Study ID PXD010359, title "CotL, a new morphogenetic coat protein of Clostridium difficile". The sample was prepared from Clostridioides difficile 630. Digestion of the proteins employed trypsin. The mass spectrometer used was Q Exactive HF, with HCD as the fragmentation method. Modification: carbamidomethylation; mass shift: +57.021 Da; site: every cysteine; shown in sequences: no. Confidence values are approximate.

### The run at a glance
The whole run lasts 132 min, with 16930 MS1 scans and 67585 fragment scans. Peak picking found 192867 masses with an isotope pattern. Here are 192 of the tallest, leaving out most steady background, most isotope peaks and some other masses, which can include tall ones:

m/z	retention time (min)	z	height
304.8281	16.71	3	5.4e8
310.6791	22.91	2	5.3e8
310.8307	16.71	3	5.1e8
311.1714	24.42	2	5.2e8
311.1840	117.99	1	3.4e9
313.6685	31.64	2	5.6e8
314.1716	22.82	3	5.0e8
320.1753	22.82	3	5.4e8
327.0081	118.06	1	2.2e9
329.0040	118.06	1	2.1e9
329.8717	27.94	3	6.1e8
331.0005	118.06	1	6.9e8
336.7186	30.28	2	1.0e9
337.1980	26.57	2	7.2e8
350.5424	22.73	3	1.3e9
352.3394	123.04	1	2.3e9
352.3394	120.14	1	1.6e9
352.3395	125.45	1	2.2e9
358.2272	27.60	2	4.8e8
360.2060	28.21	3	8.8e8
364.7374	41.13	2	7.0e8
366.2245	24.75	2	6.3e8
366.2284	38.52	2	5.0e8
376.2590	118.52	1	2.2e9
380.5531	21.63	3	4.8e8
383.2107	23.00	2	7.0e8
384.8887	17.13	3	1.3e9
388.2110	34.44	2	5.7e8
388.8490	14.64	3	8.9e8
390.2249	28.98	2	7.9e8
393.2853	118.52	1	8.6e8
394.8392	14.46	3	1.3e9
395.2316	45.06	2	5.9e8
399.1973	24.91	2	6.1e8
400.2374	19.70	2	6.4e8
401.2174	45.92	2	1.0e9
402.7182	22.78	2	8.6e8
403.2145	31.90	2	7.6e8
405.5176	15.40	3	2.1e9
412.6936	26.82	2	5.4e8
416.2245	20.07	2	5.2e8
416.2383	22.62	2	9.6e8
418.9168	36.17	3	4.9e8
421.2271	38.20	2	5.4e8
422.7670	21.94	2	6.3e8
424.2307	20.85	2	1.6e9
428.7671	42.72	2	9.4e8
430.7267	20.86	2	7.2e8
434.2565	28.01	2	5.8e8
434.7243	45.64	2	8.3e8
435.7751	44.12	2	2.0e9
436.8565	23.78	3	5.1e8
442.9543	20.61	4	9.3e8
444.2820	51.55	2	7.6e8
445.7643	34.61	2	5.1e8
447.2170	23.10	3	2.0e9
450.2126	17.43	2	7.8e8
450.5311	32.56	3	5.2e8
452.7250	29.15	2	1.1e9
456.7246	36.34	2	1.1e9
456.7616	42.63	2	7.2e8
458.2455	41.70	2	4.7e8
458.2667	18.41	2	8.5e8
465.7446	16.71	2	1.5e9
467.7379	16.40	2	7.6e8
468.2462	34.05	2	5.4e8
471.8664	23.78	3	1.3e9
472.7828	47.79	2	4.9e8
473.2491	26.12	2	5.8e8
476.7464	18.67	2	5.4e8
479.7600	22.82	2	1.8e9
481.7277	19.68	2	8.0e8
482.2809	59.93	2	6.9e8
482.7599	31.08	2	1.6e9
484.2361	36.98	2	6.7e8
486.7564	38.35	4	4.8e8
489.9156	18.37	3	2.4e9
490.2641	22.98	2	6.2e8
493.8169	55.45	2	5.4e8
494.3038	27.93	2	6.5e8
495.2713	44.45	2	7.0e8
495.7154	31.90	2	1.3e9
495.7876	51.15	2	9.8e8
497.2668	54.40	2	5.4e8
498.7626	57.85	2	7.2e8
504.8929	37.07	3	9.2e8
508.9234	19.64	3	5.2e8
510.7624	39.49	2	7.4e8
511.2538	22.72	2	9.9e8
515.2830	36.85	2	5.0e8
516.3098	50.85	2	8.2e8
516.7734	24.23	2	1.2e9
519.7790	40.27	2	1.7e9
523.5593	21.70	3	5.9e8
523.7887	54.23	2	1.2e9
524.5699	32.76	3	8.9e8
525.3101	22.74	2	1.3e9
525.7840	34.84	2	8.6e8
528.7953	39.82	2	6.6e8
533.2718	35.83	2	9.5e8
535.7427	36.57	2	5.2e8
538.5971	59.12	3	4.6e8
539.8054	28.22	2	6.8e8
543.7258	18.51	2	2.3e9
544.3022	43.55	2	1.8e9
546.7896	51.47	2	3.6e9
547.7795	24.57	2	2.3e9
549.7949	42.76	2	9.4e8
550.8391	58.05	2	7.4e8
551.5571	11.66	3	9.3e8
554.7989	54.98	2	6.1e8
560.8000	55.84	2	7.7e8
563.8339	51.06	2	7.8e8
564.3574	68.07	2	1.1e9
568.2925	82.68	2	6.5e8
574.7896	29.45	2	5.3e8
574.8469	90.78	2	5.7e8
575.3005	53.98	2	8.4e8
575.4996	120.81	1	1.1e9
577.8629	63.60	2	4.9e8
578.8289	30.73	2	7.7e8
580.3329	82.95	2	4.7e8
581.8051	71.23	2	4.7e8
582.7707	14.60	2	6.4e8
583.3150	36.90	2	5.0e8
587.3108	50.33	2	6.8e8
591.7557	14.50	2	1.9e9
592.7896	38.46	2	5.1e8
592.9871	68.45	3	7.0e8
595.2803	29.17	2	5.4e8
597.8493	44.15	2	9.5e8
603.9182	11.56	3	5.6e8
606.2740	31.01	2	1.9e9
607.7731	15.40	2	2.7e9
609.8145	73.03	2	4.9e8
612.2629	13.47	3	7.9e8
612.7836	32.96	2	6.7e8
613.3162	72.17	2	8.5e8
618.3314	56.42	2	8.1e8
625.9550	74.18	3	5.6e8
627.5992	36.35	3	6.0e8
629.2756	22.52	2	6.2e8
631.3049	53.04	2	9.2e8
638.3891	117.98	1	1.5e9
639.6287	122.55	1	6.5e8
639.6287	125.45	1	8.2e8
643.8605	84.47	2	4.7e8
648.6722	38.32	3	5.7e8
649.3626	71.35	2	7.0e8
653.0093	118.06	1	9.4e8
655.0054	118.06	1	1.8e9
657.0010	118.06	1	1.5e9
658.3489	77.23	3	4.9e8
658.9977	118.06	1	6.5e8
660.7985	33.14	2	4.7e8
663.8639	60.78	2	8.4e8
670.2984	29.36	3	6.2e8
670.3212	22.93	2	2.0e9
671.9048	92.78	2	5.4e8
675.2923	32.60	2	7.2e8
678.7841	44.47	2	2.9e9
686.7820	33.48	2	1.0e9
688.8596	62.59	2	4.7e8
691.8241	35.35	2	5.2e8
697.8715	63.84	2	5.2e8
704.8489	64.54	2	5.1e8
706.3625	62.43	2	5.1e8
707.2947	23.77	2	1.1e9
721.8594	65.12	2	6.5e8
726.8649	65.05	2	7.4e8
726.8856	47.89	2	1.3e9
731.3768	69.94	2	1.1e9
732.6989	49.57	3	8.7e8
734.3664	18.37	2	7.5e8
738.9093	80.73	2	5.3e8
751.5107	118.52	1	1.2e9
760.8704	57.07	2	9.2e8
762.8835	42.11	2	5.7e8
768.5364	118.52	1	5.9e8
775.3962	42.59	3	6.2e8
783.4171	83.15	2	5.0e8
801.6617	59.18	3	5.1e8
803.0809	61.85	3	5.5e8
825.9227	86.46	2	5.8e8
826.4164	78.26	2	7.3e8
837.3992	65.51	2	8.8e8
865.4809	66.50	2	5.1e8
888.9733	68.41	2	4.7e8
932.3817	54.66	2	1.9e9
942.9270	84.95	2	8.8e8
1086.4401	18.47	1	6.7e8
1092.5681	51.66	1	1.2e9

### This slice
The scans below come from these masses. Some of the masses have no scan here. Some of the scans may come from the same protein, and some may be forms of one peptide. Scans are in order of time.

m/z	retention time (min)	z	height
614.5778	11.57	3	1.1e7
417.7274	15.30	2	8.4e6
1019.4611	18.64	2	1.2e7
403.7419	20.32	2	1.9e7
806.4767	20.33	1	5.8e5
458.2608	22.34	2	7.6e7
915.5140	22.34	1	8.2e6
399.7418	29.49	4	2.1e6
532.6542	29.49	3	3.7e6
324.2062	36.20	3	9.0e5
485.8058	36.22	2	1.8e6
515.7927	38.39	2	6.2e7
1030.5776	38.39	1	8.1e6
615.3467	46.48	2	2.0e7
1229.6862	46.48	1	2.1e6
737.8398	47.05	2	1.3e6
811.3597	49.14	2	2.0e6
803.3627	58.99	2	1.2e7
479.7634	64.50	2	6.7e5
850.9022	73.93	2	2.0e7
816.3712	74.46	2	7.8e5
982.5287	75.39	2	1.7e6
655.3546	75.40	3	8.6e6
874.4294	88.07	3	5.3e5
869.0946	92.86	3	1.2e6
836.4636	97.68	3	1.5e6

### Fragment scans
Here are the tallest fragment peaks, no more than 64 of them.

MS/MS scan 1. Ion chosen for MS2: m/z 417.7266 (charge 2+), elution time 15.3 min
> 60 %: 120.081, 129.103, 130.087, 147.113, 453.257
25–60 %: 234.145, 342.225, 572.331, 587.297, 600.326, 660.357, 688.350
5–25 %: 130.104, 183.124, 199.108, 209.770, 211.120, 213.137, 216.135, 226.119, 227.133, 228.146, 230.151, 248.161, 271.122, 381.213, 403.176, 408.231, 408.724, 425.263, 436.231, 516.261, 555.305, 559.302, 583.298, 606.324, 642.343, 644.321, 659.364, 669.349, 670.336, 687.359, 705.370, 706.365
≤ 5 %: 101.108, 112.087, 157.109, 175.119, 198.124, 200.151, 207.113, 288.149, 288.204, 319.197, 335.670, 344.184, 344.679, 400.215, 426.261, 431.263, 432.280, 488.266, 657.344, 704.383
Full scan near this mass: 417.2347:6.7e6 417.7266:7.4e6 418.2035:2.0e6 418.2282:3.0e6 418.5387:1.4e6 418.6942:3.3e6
Top hit: MRDIATK (0.99)
Peak identities: [(101.108, "imm(K)"), (112.087, "imm(R-NH3)"), (129.103, "y1-H2O+"), (130.087, "y1-NH3+"), (147.113, "y1+"), (230.151, "y2-H2O+"), (248.161, "y2+"), (271.122, "b2-NH3+"), (288.149, "b2+"), (319.197, "y3+"), (335.670, "b6-H2O++"), (344.679, "b6++"), (403.176, "b3+"), (408.724, "precursor-H2O++"), (432.280, "y4+"), (488.266, "a4+"), (516.261, "b4+"), (559.302, "a5+"), (587.297, "b5+"), (670.336, "b6-H2O+"), (688.350, "b6+")]

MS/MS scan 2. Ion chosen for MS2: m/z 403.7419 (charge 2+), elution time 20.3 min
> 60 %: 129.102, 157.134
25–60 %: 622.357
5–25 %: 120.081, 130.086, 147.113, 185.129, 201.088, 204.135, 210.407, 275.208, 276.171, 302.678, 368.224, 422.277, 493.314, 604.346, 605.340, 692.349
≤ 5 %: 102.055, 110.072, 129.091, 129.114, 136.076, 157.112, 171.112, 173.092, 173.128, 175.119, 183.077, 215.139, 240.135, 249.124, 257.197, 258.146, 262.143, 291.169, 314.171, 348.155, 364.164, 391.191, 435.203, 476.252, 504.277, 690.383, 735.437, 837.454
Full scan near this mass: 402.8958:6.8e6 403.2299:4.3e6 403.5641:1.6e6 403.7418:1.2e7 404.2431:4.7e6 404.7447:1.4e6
Top hit: AIEAFKK (0.99)
Peak identities: [(102.055, "imm(E)"), (120.081, "imm(F)"), (129.102, "y1-H2O+"), (130.086, "y1-NH3+"), (147.113, "y1+"), (157.134, "a2+"), (173.092, "internal EA-CO"), (183.077, "internal EA-H2O"), (185.129, "b2+"), (201.088, "internal EA"), (257.197, "y2-H2O+"), (275.208, "y2+"), (276.171, "internal FK"), (302.678, "y5-H2O++"), (314.171, "b3+"), (348.155, "internal EAF"), (368.224, "y6++"), (422.277, "y3+"), (476.252, "internal EAFK"), (493.314, "y4+"), (604.346, "y5-H2O+"), (622.357, "y5+"), (735.437, "y6+")]

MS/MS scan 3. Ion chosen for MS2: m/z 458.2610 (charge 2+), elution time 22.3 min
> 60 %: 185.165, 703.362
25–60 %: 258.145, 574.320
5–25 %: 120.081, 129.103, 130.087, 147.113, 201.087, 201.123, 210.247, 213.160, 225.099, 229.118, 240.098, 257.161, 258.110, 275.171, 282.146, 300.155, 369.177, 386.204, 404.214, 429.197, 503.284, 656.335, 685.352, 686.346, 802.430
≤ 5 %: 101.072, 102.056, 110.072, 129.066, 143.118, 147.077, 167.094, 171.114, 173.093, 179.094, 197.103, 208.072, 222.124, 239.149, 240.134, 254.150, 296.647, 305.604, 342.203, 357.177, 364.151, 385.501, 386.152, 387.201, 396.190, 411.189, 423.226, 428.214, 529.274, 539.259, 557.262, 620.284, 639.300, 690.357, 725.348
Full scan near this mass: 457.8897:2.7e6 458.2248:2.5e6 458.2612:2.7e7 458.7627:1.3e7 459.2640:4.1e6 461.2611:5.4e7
Top hit: IVEAVEQK (0.99)
Peak identities: [(101.072, "imm(Q)"), (102.056, "imm(E)"), (129.103, "y1-H2O+"), (130.087, "y1-NH3+"), (143.118, "internal AV-CO"), (147.113, "y1+"), (171.114, "internal AV"), (173.093, "internal EA-CO"), (185.165, "a2+"), (201.087, "internal EA"), (201.123, "internal VE-CO"), (213.160, "b2+"), (229.118, "internal VE"), (240.098, "internal EQ-H2O"), (257.161, "y2-H2O+"), (258.110, "internal EQ"), (258.145, "y2-NH3+"), (275.171, "y2+"), (282.146, "internal VEA-H2O"), (300.155, "internal VEA"), (342.203, "b3+"), (357.177, "internal VEQ"), (386.204, "y3-H2O+"), (404.214, "y3+"), (428.214, "internal AVEQ"), (429.197, "internal EAVE"), (503.284, "y4+"), (574.320, "y5+"), (685.352, "y6-H2O+"), (703.362, "y6+"), (802.430, "y7+")]

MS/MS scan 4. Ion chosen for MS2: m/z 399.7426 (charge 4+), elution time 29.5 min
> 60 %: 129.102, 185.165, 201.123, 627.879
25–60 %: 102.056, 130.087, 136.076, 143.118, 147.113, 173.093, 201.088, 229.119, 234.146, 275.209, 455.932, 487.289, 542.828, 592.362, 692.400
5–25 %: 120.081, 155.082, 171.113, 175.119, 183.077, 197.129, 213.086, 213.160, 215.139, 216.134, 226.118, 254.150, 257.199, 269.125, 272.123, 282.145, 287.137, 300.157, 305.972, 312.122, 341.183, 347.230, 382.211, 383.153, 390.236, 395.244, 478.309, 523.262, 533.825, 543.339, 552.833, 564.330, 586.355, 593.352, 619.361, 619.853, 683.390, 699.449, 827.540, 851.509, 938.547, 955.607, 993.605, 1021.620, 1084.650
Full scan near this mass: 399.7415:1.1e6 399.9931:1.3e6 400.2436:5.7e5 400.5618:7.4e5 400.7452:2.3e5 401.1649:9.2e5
Against scan 3, this peptide measures about 680.43 Da heavier. The peaks in common include that scan's b2+ and y1+. Moved by the same mass: scan 3's y2+ to 955.607 (y8+ here), y3+ to 1084.650 (y9+ here).
Top hit: IVEAVEQKRPVISK (0.99)
Peak identities: [(102.056, "imm(E)"), (129.102, "y1-H2O+"), (130.087, "y1-NH3+"), (143.118, "internal AV-CO"), (147.113, "y1+"), (171.113, "internal AV"), (173.093, "internal EA-CO"), (183.077, "internal EA-H2O"), (185.165, "a2+"), (197.129, "internal PV"), (201.088, "internal EA"), (201.123, "internal IS"), (213.160, "b2+"), (215.139, "y4-NH3++"), (216.134, "y2-H2O+"), (229.119, "internal VE"), (234.146, "y2+"), (282.145, "internal VEA-H2O"), (300.157, "internal VEA"), (347.230, "y3+"), (395.244, "y10+++"), (478.309, "y8++"), (533.825, "y9-H2O++"), (542.828, "y9++"), (592.362, "y10++"), (619.361, "y11-NH3++"), (627.879, "y11++"), (683.390, "y12-H2O++"), (692.400, "y12++"), (699.449, "y6+"), (827.540, "y7+"), (955.607, "y8+"), (1084.650, "y9+")]

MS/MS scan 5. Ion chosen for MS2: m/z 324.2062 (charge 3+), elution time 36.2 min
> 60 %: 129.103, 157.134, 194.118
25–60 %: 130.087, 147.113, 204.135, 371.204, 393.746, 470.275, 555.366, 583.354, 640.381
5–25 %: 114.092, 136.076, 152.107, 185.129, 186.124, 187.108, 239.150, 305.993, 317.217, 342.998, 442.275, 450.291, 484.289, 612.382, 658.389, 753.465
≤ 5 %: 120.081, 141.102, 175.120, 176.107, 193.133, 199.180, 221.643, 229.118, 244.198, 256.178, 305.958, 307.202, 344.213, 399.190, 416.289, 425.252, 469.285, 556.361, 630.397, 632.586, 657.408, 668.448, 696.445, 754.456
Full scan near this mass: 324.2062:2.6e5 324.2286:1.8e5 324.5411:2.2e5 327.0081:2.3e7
Top hit: AIVRDVLGK (0.99)
Peak identities: [(129.103, "y1-H2O+"), (130.087, "y1-NH3+"), (147.113, "y1+"), (157.134, "a2+"), (185.129, "b2+"), (186.124, "y2-H2O+"), (187.108, "y2-NH3+"), (204.135, "y2+"), (317.217, "y3+"), (344.213, "y6++"), (371.204, "internal VRD"), (393.746, "y7++"), (416.289, "y4+"), (450.291, "y8++"), (470.275, "internal VRDV"), (484.289, "internal IVRD")]

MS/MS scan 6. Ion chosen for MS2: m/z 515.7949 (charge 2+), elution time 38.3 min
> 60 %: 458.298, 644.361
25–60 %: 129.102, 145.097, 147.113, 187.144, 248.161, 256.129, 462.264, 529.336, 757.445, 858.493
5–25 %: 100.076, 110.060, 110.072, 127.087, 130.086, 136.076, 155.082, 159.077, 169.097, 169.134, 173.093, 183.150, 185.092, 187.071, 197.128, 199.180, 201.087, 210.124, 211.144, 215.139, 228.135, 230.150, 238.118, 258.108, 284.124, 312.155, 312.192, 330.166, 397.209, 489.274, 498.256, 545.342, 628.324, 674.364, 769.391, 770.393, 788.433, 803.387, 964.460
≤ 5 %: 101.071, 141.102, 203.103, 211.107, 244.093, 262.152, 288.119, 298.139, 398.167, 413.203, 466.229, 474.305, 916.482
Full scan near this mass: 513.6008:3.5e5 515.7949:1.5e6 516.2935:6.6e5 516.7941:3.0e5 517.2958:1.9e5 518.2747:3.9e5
Top hit: ATTLDAPITK (0.99)
Peak identities: [(129.102, "y1-H2O+"), (130.086, "y1-NH3+"), (141.102, "internal AP-CO"), (145.097, "a2+"), (147.113, "y1+"), (155.082, "b2-H2O+"), (159.077, "internal DA-CO"), (169.097, "internal AP"), (173.093, "b2+"), (183.150, "internal PI-CO"), (185.092, "internal TT-H2O"), (187.071, "internal DA"), (187.144, "internal TL-CO"), (197.128, "internal TL-H2O"), (203.103, "internal TT"), (211.144, "internal PI"), (215.139, "internal TL"), (230.150, "y2-H2O+"), (248.161, "y2+"), (256.129, "b3-H2O+"), (284.124, "internal DAP"), (312.155, "internal TLD-H2O"), (312.192, "internal PIT"), (330.166, "internal TLD"), (397.209, "internal LDAP"), (458.298, "y4+"), (529.336, "y5+"), (644.361, "y6+"), (757.445, "y7+"), (858.493, "y8+")]

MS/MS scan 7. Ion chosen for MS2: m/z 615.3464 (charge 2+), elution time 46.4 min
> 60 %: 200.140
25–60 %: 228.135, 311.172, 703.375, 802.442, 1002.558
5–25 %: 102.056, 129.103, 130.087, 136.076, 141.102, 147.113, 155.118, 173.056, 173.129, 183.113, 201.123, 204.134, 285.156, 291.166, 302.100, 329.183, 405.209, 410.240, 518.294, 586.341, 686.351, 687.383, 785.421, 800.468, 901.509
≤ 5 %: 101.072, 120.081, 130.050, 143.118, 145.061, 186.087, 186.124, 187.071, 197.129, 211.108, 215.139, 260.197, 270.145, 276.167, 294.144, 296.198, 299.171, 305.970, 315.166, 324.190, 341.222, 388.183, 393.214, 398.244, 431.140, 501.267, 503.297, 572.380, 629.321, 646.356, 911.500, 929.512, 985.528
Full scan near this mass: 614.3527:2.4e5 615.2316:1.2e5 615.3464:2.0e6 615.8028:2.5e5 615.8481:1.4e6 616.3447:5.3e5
Top hit: NITVVGQLNSGK (0.99)
Peak identities: [(101.072, "imm(Q)"), (129.103, "y1-H2O+"), (130.087, "y1-NH3+"), (145.061, "internal SG"), (147.113, "y1+"), (173.129, "internal TV-CO"), (183.113, "internal TV-H2O"), (186.087, "internal GQ"), (186.124, "y2-H2O+"), (197.129, "internal IT-H2O"), (200.140, "a2+"), (201.123, "internal TV"), (204.134, "y2+"), (211.108, "b2-NH3+"), (215.139, "internal IT"), (228.135, "b2+"), (285.156, "internal VGQ"), (291.166, "y3+"), (299.171, "internal GQL"), (311.172, "b3-H2O+"), (315.166, "y6-NH3++"), (329.183, "b3+"), (388.183, "y4-NH3+"), (393.214, "y8-NH3++"), (405.209, "y4+"), (410.240, "b4-H2O+"), (501.267, "y5-NH3+"), (518.294, "y5+"), (629.321, "y6-NH3+"), (646.356, "y6+"), (686.351, "y7-NH3+"), (703.375, "y7+"), (785.421, "y8-NH3+"), (802.442, "y8+"), (901.509, "y9+"), (985.528, "y10-NH3+"), (1002.558, "y10+")]

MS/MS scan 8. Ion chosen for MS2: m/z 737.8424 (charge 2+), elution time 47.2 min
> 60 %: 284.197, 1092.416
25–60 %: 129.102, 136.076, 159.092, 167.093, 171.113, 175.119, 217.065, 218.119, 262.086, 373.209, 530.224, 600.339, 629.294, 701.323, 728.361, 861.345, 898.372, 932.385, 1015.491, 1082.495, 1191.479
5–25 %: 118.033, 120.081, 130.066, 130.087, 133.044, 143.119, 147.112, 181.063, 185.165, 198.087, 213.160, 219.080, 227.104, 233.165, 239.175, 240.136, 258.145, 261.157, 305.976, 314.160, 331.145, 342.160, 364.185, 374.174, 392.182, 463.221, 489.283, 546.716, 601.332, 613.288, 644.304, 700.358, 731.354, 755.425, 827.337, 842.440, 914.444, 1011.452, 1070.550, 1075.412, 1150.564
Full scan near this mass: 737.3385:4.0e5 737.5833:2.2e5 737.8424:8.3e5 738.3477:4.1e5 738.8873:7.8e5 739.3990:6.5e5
Top hit: GLLVCACGPNEER (0.99)
Peak identities: [(133.044, "imm(C(cam))"), (143.119, "a2+"), (171.113, "b2+"), (175.119, "y1+"), (284.197, "b3+"), (331.145, "internal VCA"), (342.160, "y6-H2O++"), (530.224, "y4-NH3+"), (546.716, "y9++"), (644.304, "y5+"), (701.323, "y6+"), (861.345, "y7+"), (932.385, "y8+"), (1075.412, "y9-NH3+"), (1092.416, "y9+"), (1191.479, "y10+")]

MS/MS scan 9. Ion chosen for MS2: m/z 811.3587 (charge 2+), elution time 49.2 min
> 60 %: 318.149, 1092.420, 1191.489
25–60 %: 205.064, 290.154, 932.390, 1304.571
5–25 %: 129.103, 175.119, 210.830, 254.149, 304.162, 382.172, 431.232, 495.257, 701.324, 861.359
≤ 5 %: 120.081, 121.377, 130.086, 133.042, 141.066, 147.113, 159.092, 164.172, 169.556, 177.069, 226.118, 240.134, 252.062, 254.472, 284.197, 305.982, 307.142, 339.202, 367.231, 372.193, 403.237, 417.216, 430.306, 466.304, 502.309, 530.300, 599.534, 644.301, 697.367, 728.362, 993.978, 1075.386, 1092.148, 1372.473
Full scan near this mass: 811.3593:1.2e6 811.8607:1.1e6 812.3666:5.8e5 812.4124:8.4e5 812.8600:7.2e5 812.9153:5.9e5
Compared with scan 8, the neutral mass is about 147.03 Da heavier. Recurring here: that scan's y1+, y5+, y6+, y7+, y8+, y9+ and y10+. Moved by the same mass: scan 8's b2+ to 318.149 (b3+ here), b3+ to 431.232 (b4+ here).
Top hit: M[Oxidation]GLLVCACGPNEER (0.99)
Peak identities: [(133.042, "imm(C(cam))"), (141.066, "b2-CH4SO+"), (175.119, "y1+"), (177.069, "a2+"), (205.064, "b2+"), (254.149, "b3-CH4SO+"), (284.197, "internal GLL"), (290.154, "a3+"), (304.162, "y2+"), (318.149, "b3+"), (403.237, "a4+"), (431.232, "b4+"), (466.304, "b5-CH4SO+"), (502.309, "a5+"), (530.300, "b5+"), (644.301, "y5+"), (697.367, "b7-CH4SO+"), (701.324, "y6+"), (861.359, "y7+"), (932.390, "y8+"), (1075.386, "y9-NH3+"), (1092.420, "y9+"), (1191.489, "y10+"), (1304.571, "y11+")]

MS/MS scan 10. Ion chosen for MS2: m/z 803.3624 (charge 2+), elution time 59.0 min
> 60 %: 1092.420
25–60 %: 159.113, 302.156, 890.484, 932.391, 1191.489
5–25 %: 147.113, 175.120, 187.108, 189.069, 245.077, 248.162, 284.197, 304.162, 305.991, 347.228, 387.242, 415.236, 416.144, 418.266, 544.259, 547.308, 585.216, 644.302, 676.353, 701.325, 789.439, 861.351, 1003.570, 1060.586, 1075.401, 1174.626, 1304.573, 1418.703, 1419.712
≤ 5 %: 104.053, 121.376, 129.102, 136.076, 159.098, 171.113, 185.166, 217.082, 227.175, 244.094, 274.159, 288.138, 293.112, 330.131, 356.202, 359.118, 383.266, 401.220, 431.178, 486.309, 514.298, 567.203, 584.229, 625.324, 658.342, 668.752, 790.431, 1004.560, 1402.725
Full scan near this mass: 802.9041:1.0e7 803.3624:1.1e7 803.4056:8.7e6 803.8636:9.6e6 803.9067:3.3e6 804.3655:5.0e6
Against scan 9, this peptide measures about 15.99 Da lighter. Shared peaks include that scan's y2+, y5+, y6+, y7+, y8+, y9+, y10+ and y11+. Shifted by that mass: scan 9's b2+ to 189.069, b3+ to 302.156, b4+ to 415.236, b5+ to 514.298.
Top hit: MGLLVCACGPNEER (0.99)
Peak identities: [(104.053, "imm(M)"), (171.113, "internal GL"), (175.120, "y1+"), (189.069, "b2+"), (227.175, "internal LL"), (244.094, "internal NE"), (274.159, "a3+"), (284.197, "internal GLL"), (302.156, "b3+"), (304.162, "y2+"), (383.266, "internal GLLV"), (387.242, "a4+"), (415.236, "b4+"), (431.178, "y7++"), (486.309, "a5+"), (514.298, "b5+"), (644.302, "y5+"), (701.325, "y6+"), (861.351, "y7+"), (932.391, "y8+"), (1075.401, "y9-NH3+"), (1092.420, "y9+"), (1191.489, "y10+"), (1304.573, "y11+")]
Likely interfering peptide: SVDENGITLEEAVTK, charge 2, m/z 802.90; its peaks: y1+ 147.113, b2+ 187.108, y2+ 248.162, y3+ 347.228, y4+ 418.266, y5+ 547.308, y6+ 676.353, y7+ 789.439, y8+ 890.484, y9+ 1003.570, y10+ 1060.586, y11+ 1174.626, y13+ 1418.703

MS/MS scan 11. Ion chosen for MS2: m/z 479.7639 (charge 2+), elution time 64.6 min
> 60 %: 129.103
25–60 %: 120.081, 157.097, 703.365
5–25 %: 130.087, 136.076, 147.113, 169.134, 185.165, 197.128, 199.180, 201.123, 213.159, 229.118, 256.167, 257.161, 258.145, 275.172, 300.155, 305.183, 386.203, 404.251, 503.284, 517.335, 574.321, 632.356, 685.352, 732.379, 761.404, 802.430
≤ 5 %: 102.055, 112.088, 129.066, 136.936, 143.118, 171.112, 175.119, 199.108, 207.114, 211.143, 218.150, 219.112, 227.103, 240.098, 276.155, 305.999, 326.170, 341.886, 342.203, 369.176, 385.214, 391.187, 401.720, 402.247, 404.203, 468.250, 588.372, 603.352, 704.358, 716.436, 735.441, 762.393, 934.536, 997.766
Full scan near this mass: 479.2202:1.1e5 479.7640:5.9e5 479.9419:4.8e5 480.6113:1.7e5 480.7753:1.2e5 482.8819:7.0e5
Relative to scan 3, this peptide measures about 43.01 Da heavier. Recurring here: scan 3's y1+, y2+, y4+, y5+, y6+ and y7+. Moved by the same mass: that scan's b2+ to 256.167, b3+ to 385.214.
Top hit: [Carbamyl]-IVEAVEQK (0.85)
Peak identities: [(102.055, "imm(E)"), (129.103, "a1+"), (130.087, "y1-NH3+"), (143.118, "internal AV-CO"), (147.113, "y1+"), (157.097, "b1+"), (171.112, "internal AV"), (201.123, "internal VE-CO"), (229.118, "internal VE"), (256.167, "b2+"), (257.161, "y2-H2O+"), (258.145, "y2-NH3+"), (275.172, "y2+"), (300.155, "internal VEA"), (385.214, "b3+"), (386.203, "y3-H2O+"), (401.720, "y7++"), (503.284, "y4+"), (574.321, "y5+"), (685.352, "y6-H2O+"), (703.365, "y6+"), (802.430, "y7+")]

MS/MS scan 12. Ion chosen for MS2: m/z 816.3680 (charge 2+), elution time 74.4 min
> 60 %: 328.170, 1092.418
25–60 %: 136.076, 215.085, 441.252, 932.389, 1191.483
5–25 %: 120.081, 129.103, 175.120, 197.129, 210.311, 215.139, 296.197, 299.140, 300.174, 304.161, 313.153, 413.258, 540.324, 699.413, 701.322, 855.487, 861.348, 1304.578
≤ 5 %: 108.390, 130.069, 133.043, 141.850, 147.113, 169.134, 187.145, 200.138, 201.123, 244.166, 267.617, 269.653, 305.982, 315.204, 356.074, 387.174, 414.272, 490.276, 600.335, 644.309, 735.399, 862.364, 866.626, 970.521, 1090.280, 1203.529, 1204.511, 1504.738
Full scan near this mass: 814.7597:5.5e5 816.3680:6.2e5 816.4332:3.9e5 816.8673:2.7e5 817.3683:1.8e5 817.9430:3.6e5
Relative to scan 10, this peptide measures about 26.01 Da heavier. The peaks in common include scan 10's y2+, y5+, y6+, y7+, y8+, y9+, y10+ and y11+. Moved by the same mass: that scan's b2+ to 215.085, b3+ to 328.170, b4+ to 441.252.
Top hit: [Delta:H(2)C(2)]-MGLLVCACGPNEER (0.85)
Peak identities: [(130.069, "a1+"), (133.043, "imm(C(cam))"), (175.120, "y1+"), (215.085, "b2+"), (300.174, "a3+"), (304.161, "y2+"), (328.170, "b3+"), (413.258, "a4+"), (441.252, "b4+"), (540.324, "b5+"), (644.309, "y5+"), (701.322, "y6+"), (861.348, "y7+"), (932.389, "y8+"), (1092.418, "y9+"), (1191.483, "y10+"), (1304.578, "y11+")]

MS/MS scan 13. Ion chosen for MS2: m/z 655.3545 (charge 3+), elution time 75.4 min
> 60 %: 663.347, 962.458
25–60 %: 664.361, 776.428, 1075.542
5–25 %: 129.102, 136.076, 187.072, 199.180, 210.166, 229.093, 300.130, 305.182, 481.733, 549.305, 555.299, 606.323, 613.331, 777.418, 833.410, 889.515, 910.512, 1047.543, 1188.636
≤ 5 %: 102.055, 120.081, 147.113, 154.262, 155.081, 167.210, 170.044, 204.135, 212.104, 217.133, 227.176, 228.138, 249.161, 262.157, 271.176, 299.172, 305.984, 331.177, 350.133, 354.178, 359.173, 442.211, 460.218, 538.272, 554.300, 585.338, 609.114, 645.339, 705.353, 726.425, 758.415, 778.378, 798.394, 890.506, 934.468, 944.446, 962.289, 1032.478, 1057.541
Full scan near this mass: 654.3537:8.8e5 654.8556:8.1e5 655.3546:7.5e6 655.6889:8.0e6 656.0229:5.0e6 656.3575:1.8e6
Top hit: AGGIKGEYGEIILGGPFTGK (0.99)
Peak identities: [(102.055, "imm(E)"), (120.081, "imm(F)"), (129.102, "y1-H2O+"), (136.076, "imm(Y)"), (147.113, "y1+"), (155.081, "internal GP"), (187.072, "internal GE"), (199.180, "internal II-CO"), (204.135, "y2+"), (212.104, "internal GGP"), (227.176, "internal II"), (271.176, "a4+"), (299.172, "b4+"), (305.182, "y3+"), (350.133, "internal GEY"), (359.173, "internal GGPF"), (481.733, "b10++"), (538.272, "b11++"), (549.305, "y5+"), (585.338, "a7+"), (606.323, "y6+"), (613.331, "b7+"), (645.339, "y7-H2O+"), (663.347, "y7+"), (758.415, "y8-H2O+"), (776.428, "y8+"), (833.410, "b9+"), (889.515, "y9+"), (934.468, "a10+"), (944.446, "b10-H2O+"), (962.458, "b10+"), (1047.543, "a11+"), (1057.541, "b11-H2O+"), (1075.542, "b11+"), (1188.636, "b12+")]

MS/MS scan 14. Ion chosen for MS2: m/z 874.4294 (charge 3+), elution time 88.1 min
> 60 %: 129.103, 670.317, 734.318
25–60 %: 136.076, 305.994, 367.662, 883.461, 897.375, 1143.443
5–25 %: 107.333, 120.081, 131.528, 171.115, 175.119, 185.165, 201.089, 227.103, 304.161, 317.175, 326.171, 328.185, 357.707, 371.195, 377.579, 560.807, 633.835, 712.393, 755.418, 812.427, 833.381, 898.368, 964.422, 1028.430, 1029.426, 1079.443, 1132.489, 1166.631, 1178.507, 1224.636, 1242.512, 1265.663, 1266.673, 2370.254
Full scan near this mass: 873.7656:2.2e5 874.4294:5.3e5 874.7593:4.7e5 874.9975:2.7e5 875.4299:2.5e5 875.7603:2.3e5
Top hit: VIKPGDNIEVAELVDMYPM[Oxidation]GEER picked at isotope +1 (0.85)
Peak identities: [(136.076, "imm(Y)"), (175.119, "y1+"), (185.165, "a2+"), (304.161, "y2+"), (328.185, "internal LVD"), (367.662, "y6++"), (670.317, "y6-CH4SO+"), (734.318, "y6+"), (833.381, "y7-CH4SO+"), (897.375, "y7+"), (964.422, "y8-CH4SO+"), (1079.443, "y9-CH4SO+"), (1143.443, "y9+"), (1178.507, "y10-CH4SO+"), (1242.512, "y10+"), (1265.663, "b12+"), (1266.673, "b12+ isotope")]

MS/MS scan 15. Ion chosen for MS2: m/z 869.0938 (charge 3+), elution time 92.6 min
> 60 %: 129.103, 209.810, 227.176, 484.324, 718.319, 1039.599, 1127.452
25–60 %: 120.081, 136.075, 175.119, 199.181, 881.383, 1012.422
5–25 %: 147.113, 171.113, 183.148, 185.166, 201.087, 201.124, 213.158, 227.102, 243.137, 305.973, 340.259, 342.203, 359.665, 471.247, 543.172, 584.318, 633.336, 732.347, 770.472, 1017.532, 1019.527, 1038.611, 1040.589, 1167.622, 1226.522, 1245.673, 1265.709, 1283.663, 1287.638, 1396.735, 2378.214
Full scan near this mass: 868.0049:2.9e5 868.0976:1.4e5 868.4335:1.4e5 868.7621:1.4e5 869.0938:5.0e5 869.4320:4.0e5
Top hit: VIKPGDNIEVAELVDMYPMGEER picked at isotope +1 (0.90)
Peak identities: [(136.075, "imm(Y)"), (175.119, "y1+"), (185.166, "a2+"), (213.158, "b2+"), (342.203, "internal IEV"), (359.665, "y6++"), (633.336, "b12++"), (718.319, "y6+"), (881.383, "y7+"), (1012.422, "y8+"), (1127.452, "y9+"), (1226.522, "y10+")]

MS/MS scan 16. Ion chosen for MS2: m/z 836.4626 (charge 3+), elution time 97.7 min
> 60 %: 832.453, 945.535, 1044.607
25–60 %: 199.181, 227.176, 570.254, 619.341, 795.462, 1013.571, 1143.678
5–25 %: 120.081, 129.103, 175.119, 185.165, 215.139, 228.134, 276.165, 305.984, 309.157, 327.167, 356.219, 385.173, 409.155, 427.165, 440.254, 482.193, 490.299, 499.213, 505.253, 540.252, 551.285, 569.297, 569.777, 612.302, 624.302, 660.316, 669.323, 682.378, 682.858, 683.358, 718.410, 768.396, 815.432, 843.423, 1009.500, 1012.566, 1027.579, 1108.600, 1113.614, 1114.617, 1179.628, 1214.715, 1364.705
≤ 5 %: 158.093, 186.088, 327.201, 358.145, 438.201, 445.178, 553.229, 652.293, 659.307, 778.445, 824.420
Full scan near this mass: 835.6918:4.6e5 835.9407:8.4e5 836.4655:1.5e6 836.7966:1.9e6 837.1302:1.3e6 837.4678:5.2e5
Top hit: LLEPTQLPSEANAVVINVETLTR (0.99)
Peak identities: [(158.093, "y1-NH3+"), (175.119, "y1+"), (186.088, "internal AN"), (199.181, "a2+"), (215.139, "internal TL"), (227.176, "b2+"), (228.134, "internal IN"), (276.165, "y2+"), (309.157, "internal PTQ-H2O"), (327.167, "internal PTQ"), (327.201, "internal VIN"), (356.219, "b3+"), (385.173, "internal PSEA"), (440.254, "internal PTQL"), (490.299, "y4+"), (499.213, "internal PSEAN"), (570.254, "internal PSEANA"), (619.341, "y5+"), (682.378, "b6+"), (718.410, "y6+"), (795.462, "b7+"), (815.432, "y7-NH3+"), (832.453, "y7+"), (945.535, "y8+"), (1027.579, "y9-NH3+"), (1044.607, "y9+"), (1108.600, "b10+"), (1143.678, "y10+"), (1179.628, "b11+"), (1214.715, "y11+"), (1364.705, "b13+")]

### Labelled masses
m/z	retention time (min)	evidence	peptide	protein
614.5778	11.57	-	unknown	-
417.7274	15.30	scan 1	MRDIATK	prdC
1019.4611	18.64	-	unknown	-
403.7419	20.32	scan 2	AIEAFKK	prdC
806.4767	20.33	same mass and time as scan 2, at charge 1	AIEAFKK	prdC
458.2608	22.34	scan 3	IVEAVEQK	prdC
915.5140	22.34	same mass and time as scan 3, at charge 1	IVEAVEQK	prdC
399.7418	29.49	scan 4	IVEAVEQKRPVISK	prdC
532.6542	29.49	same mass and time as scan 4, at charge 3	IVEAVEQKRPVISK	prdC
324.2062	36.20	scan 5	AIVRDVLGK	prdC
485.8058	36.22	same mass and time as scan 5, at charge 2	AIVRDVLGK	prdC
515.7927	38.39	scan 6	ATTLDAPITK	prdC
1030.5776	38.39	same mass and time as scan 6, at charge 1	ATTLDAPITK	prdC
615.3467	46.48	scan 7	NITVVGQLNSGK	prdC
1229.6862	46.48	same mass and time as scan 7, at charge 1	NITVVGQLNSGK	prdC
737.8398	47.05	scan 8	GLLVCACGPNEER	prdC
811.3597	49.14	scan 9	M[Oxidation]GLLVCACGPNEER	prdC
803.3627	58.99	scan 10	MGLLVCACGPNEER	prdC
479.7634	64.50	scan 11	[Carbamyl]-IVEAVEQK	prdC
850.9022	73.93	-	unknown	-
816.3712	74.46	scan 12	[Delta:H(2)C(2)]-MGLLVCACGPNEER	prdC
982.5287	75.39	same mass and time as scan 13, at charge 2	AGGIKGEYGEIILGGPFTGK	prdC
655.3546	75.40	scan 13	AGGIKGEYGEIILGGPFTGK	prdC
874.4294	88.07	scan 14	VIKPGDNIEVAELVDMYPM[Oxidation]GEER picked at isotope +1	prdC
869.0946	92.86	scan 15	VIKPGDNIEVAELVDMYPMGEER picked at isotope +1	prdC
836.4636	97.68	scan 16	LLEPTQLPSEANAVVINVETLTR	prdC

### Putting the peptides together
- Scans 1, 2, 3, 4, 5, 6, 7, 8, 9, 10, 11, 12, 13, 14, 15 and 16: 12 peptides of Electron transfer protein (prdC, Q17ZZ2). These scans cover residues 163-250, 271-300 and 318-338 of its 437 residues.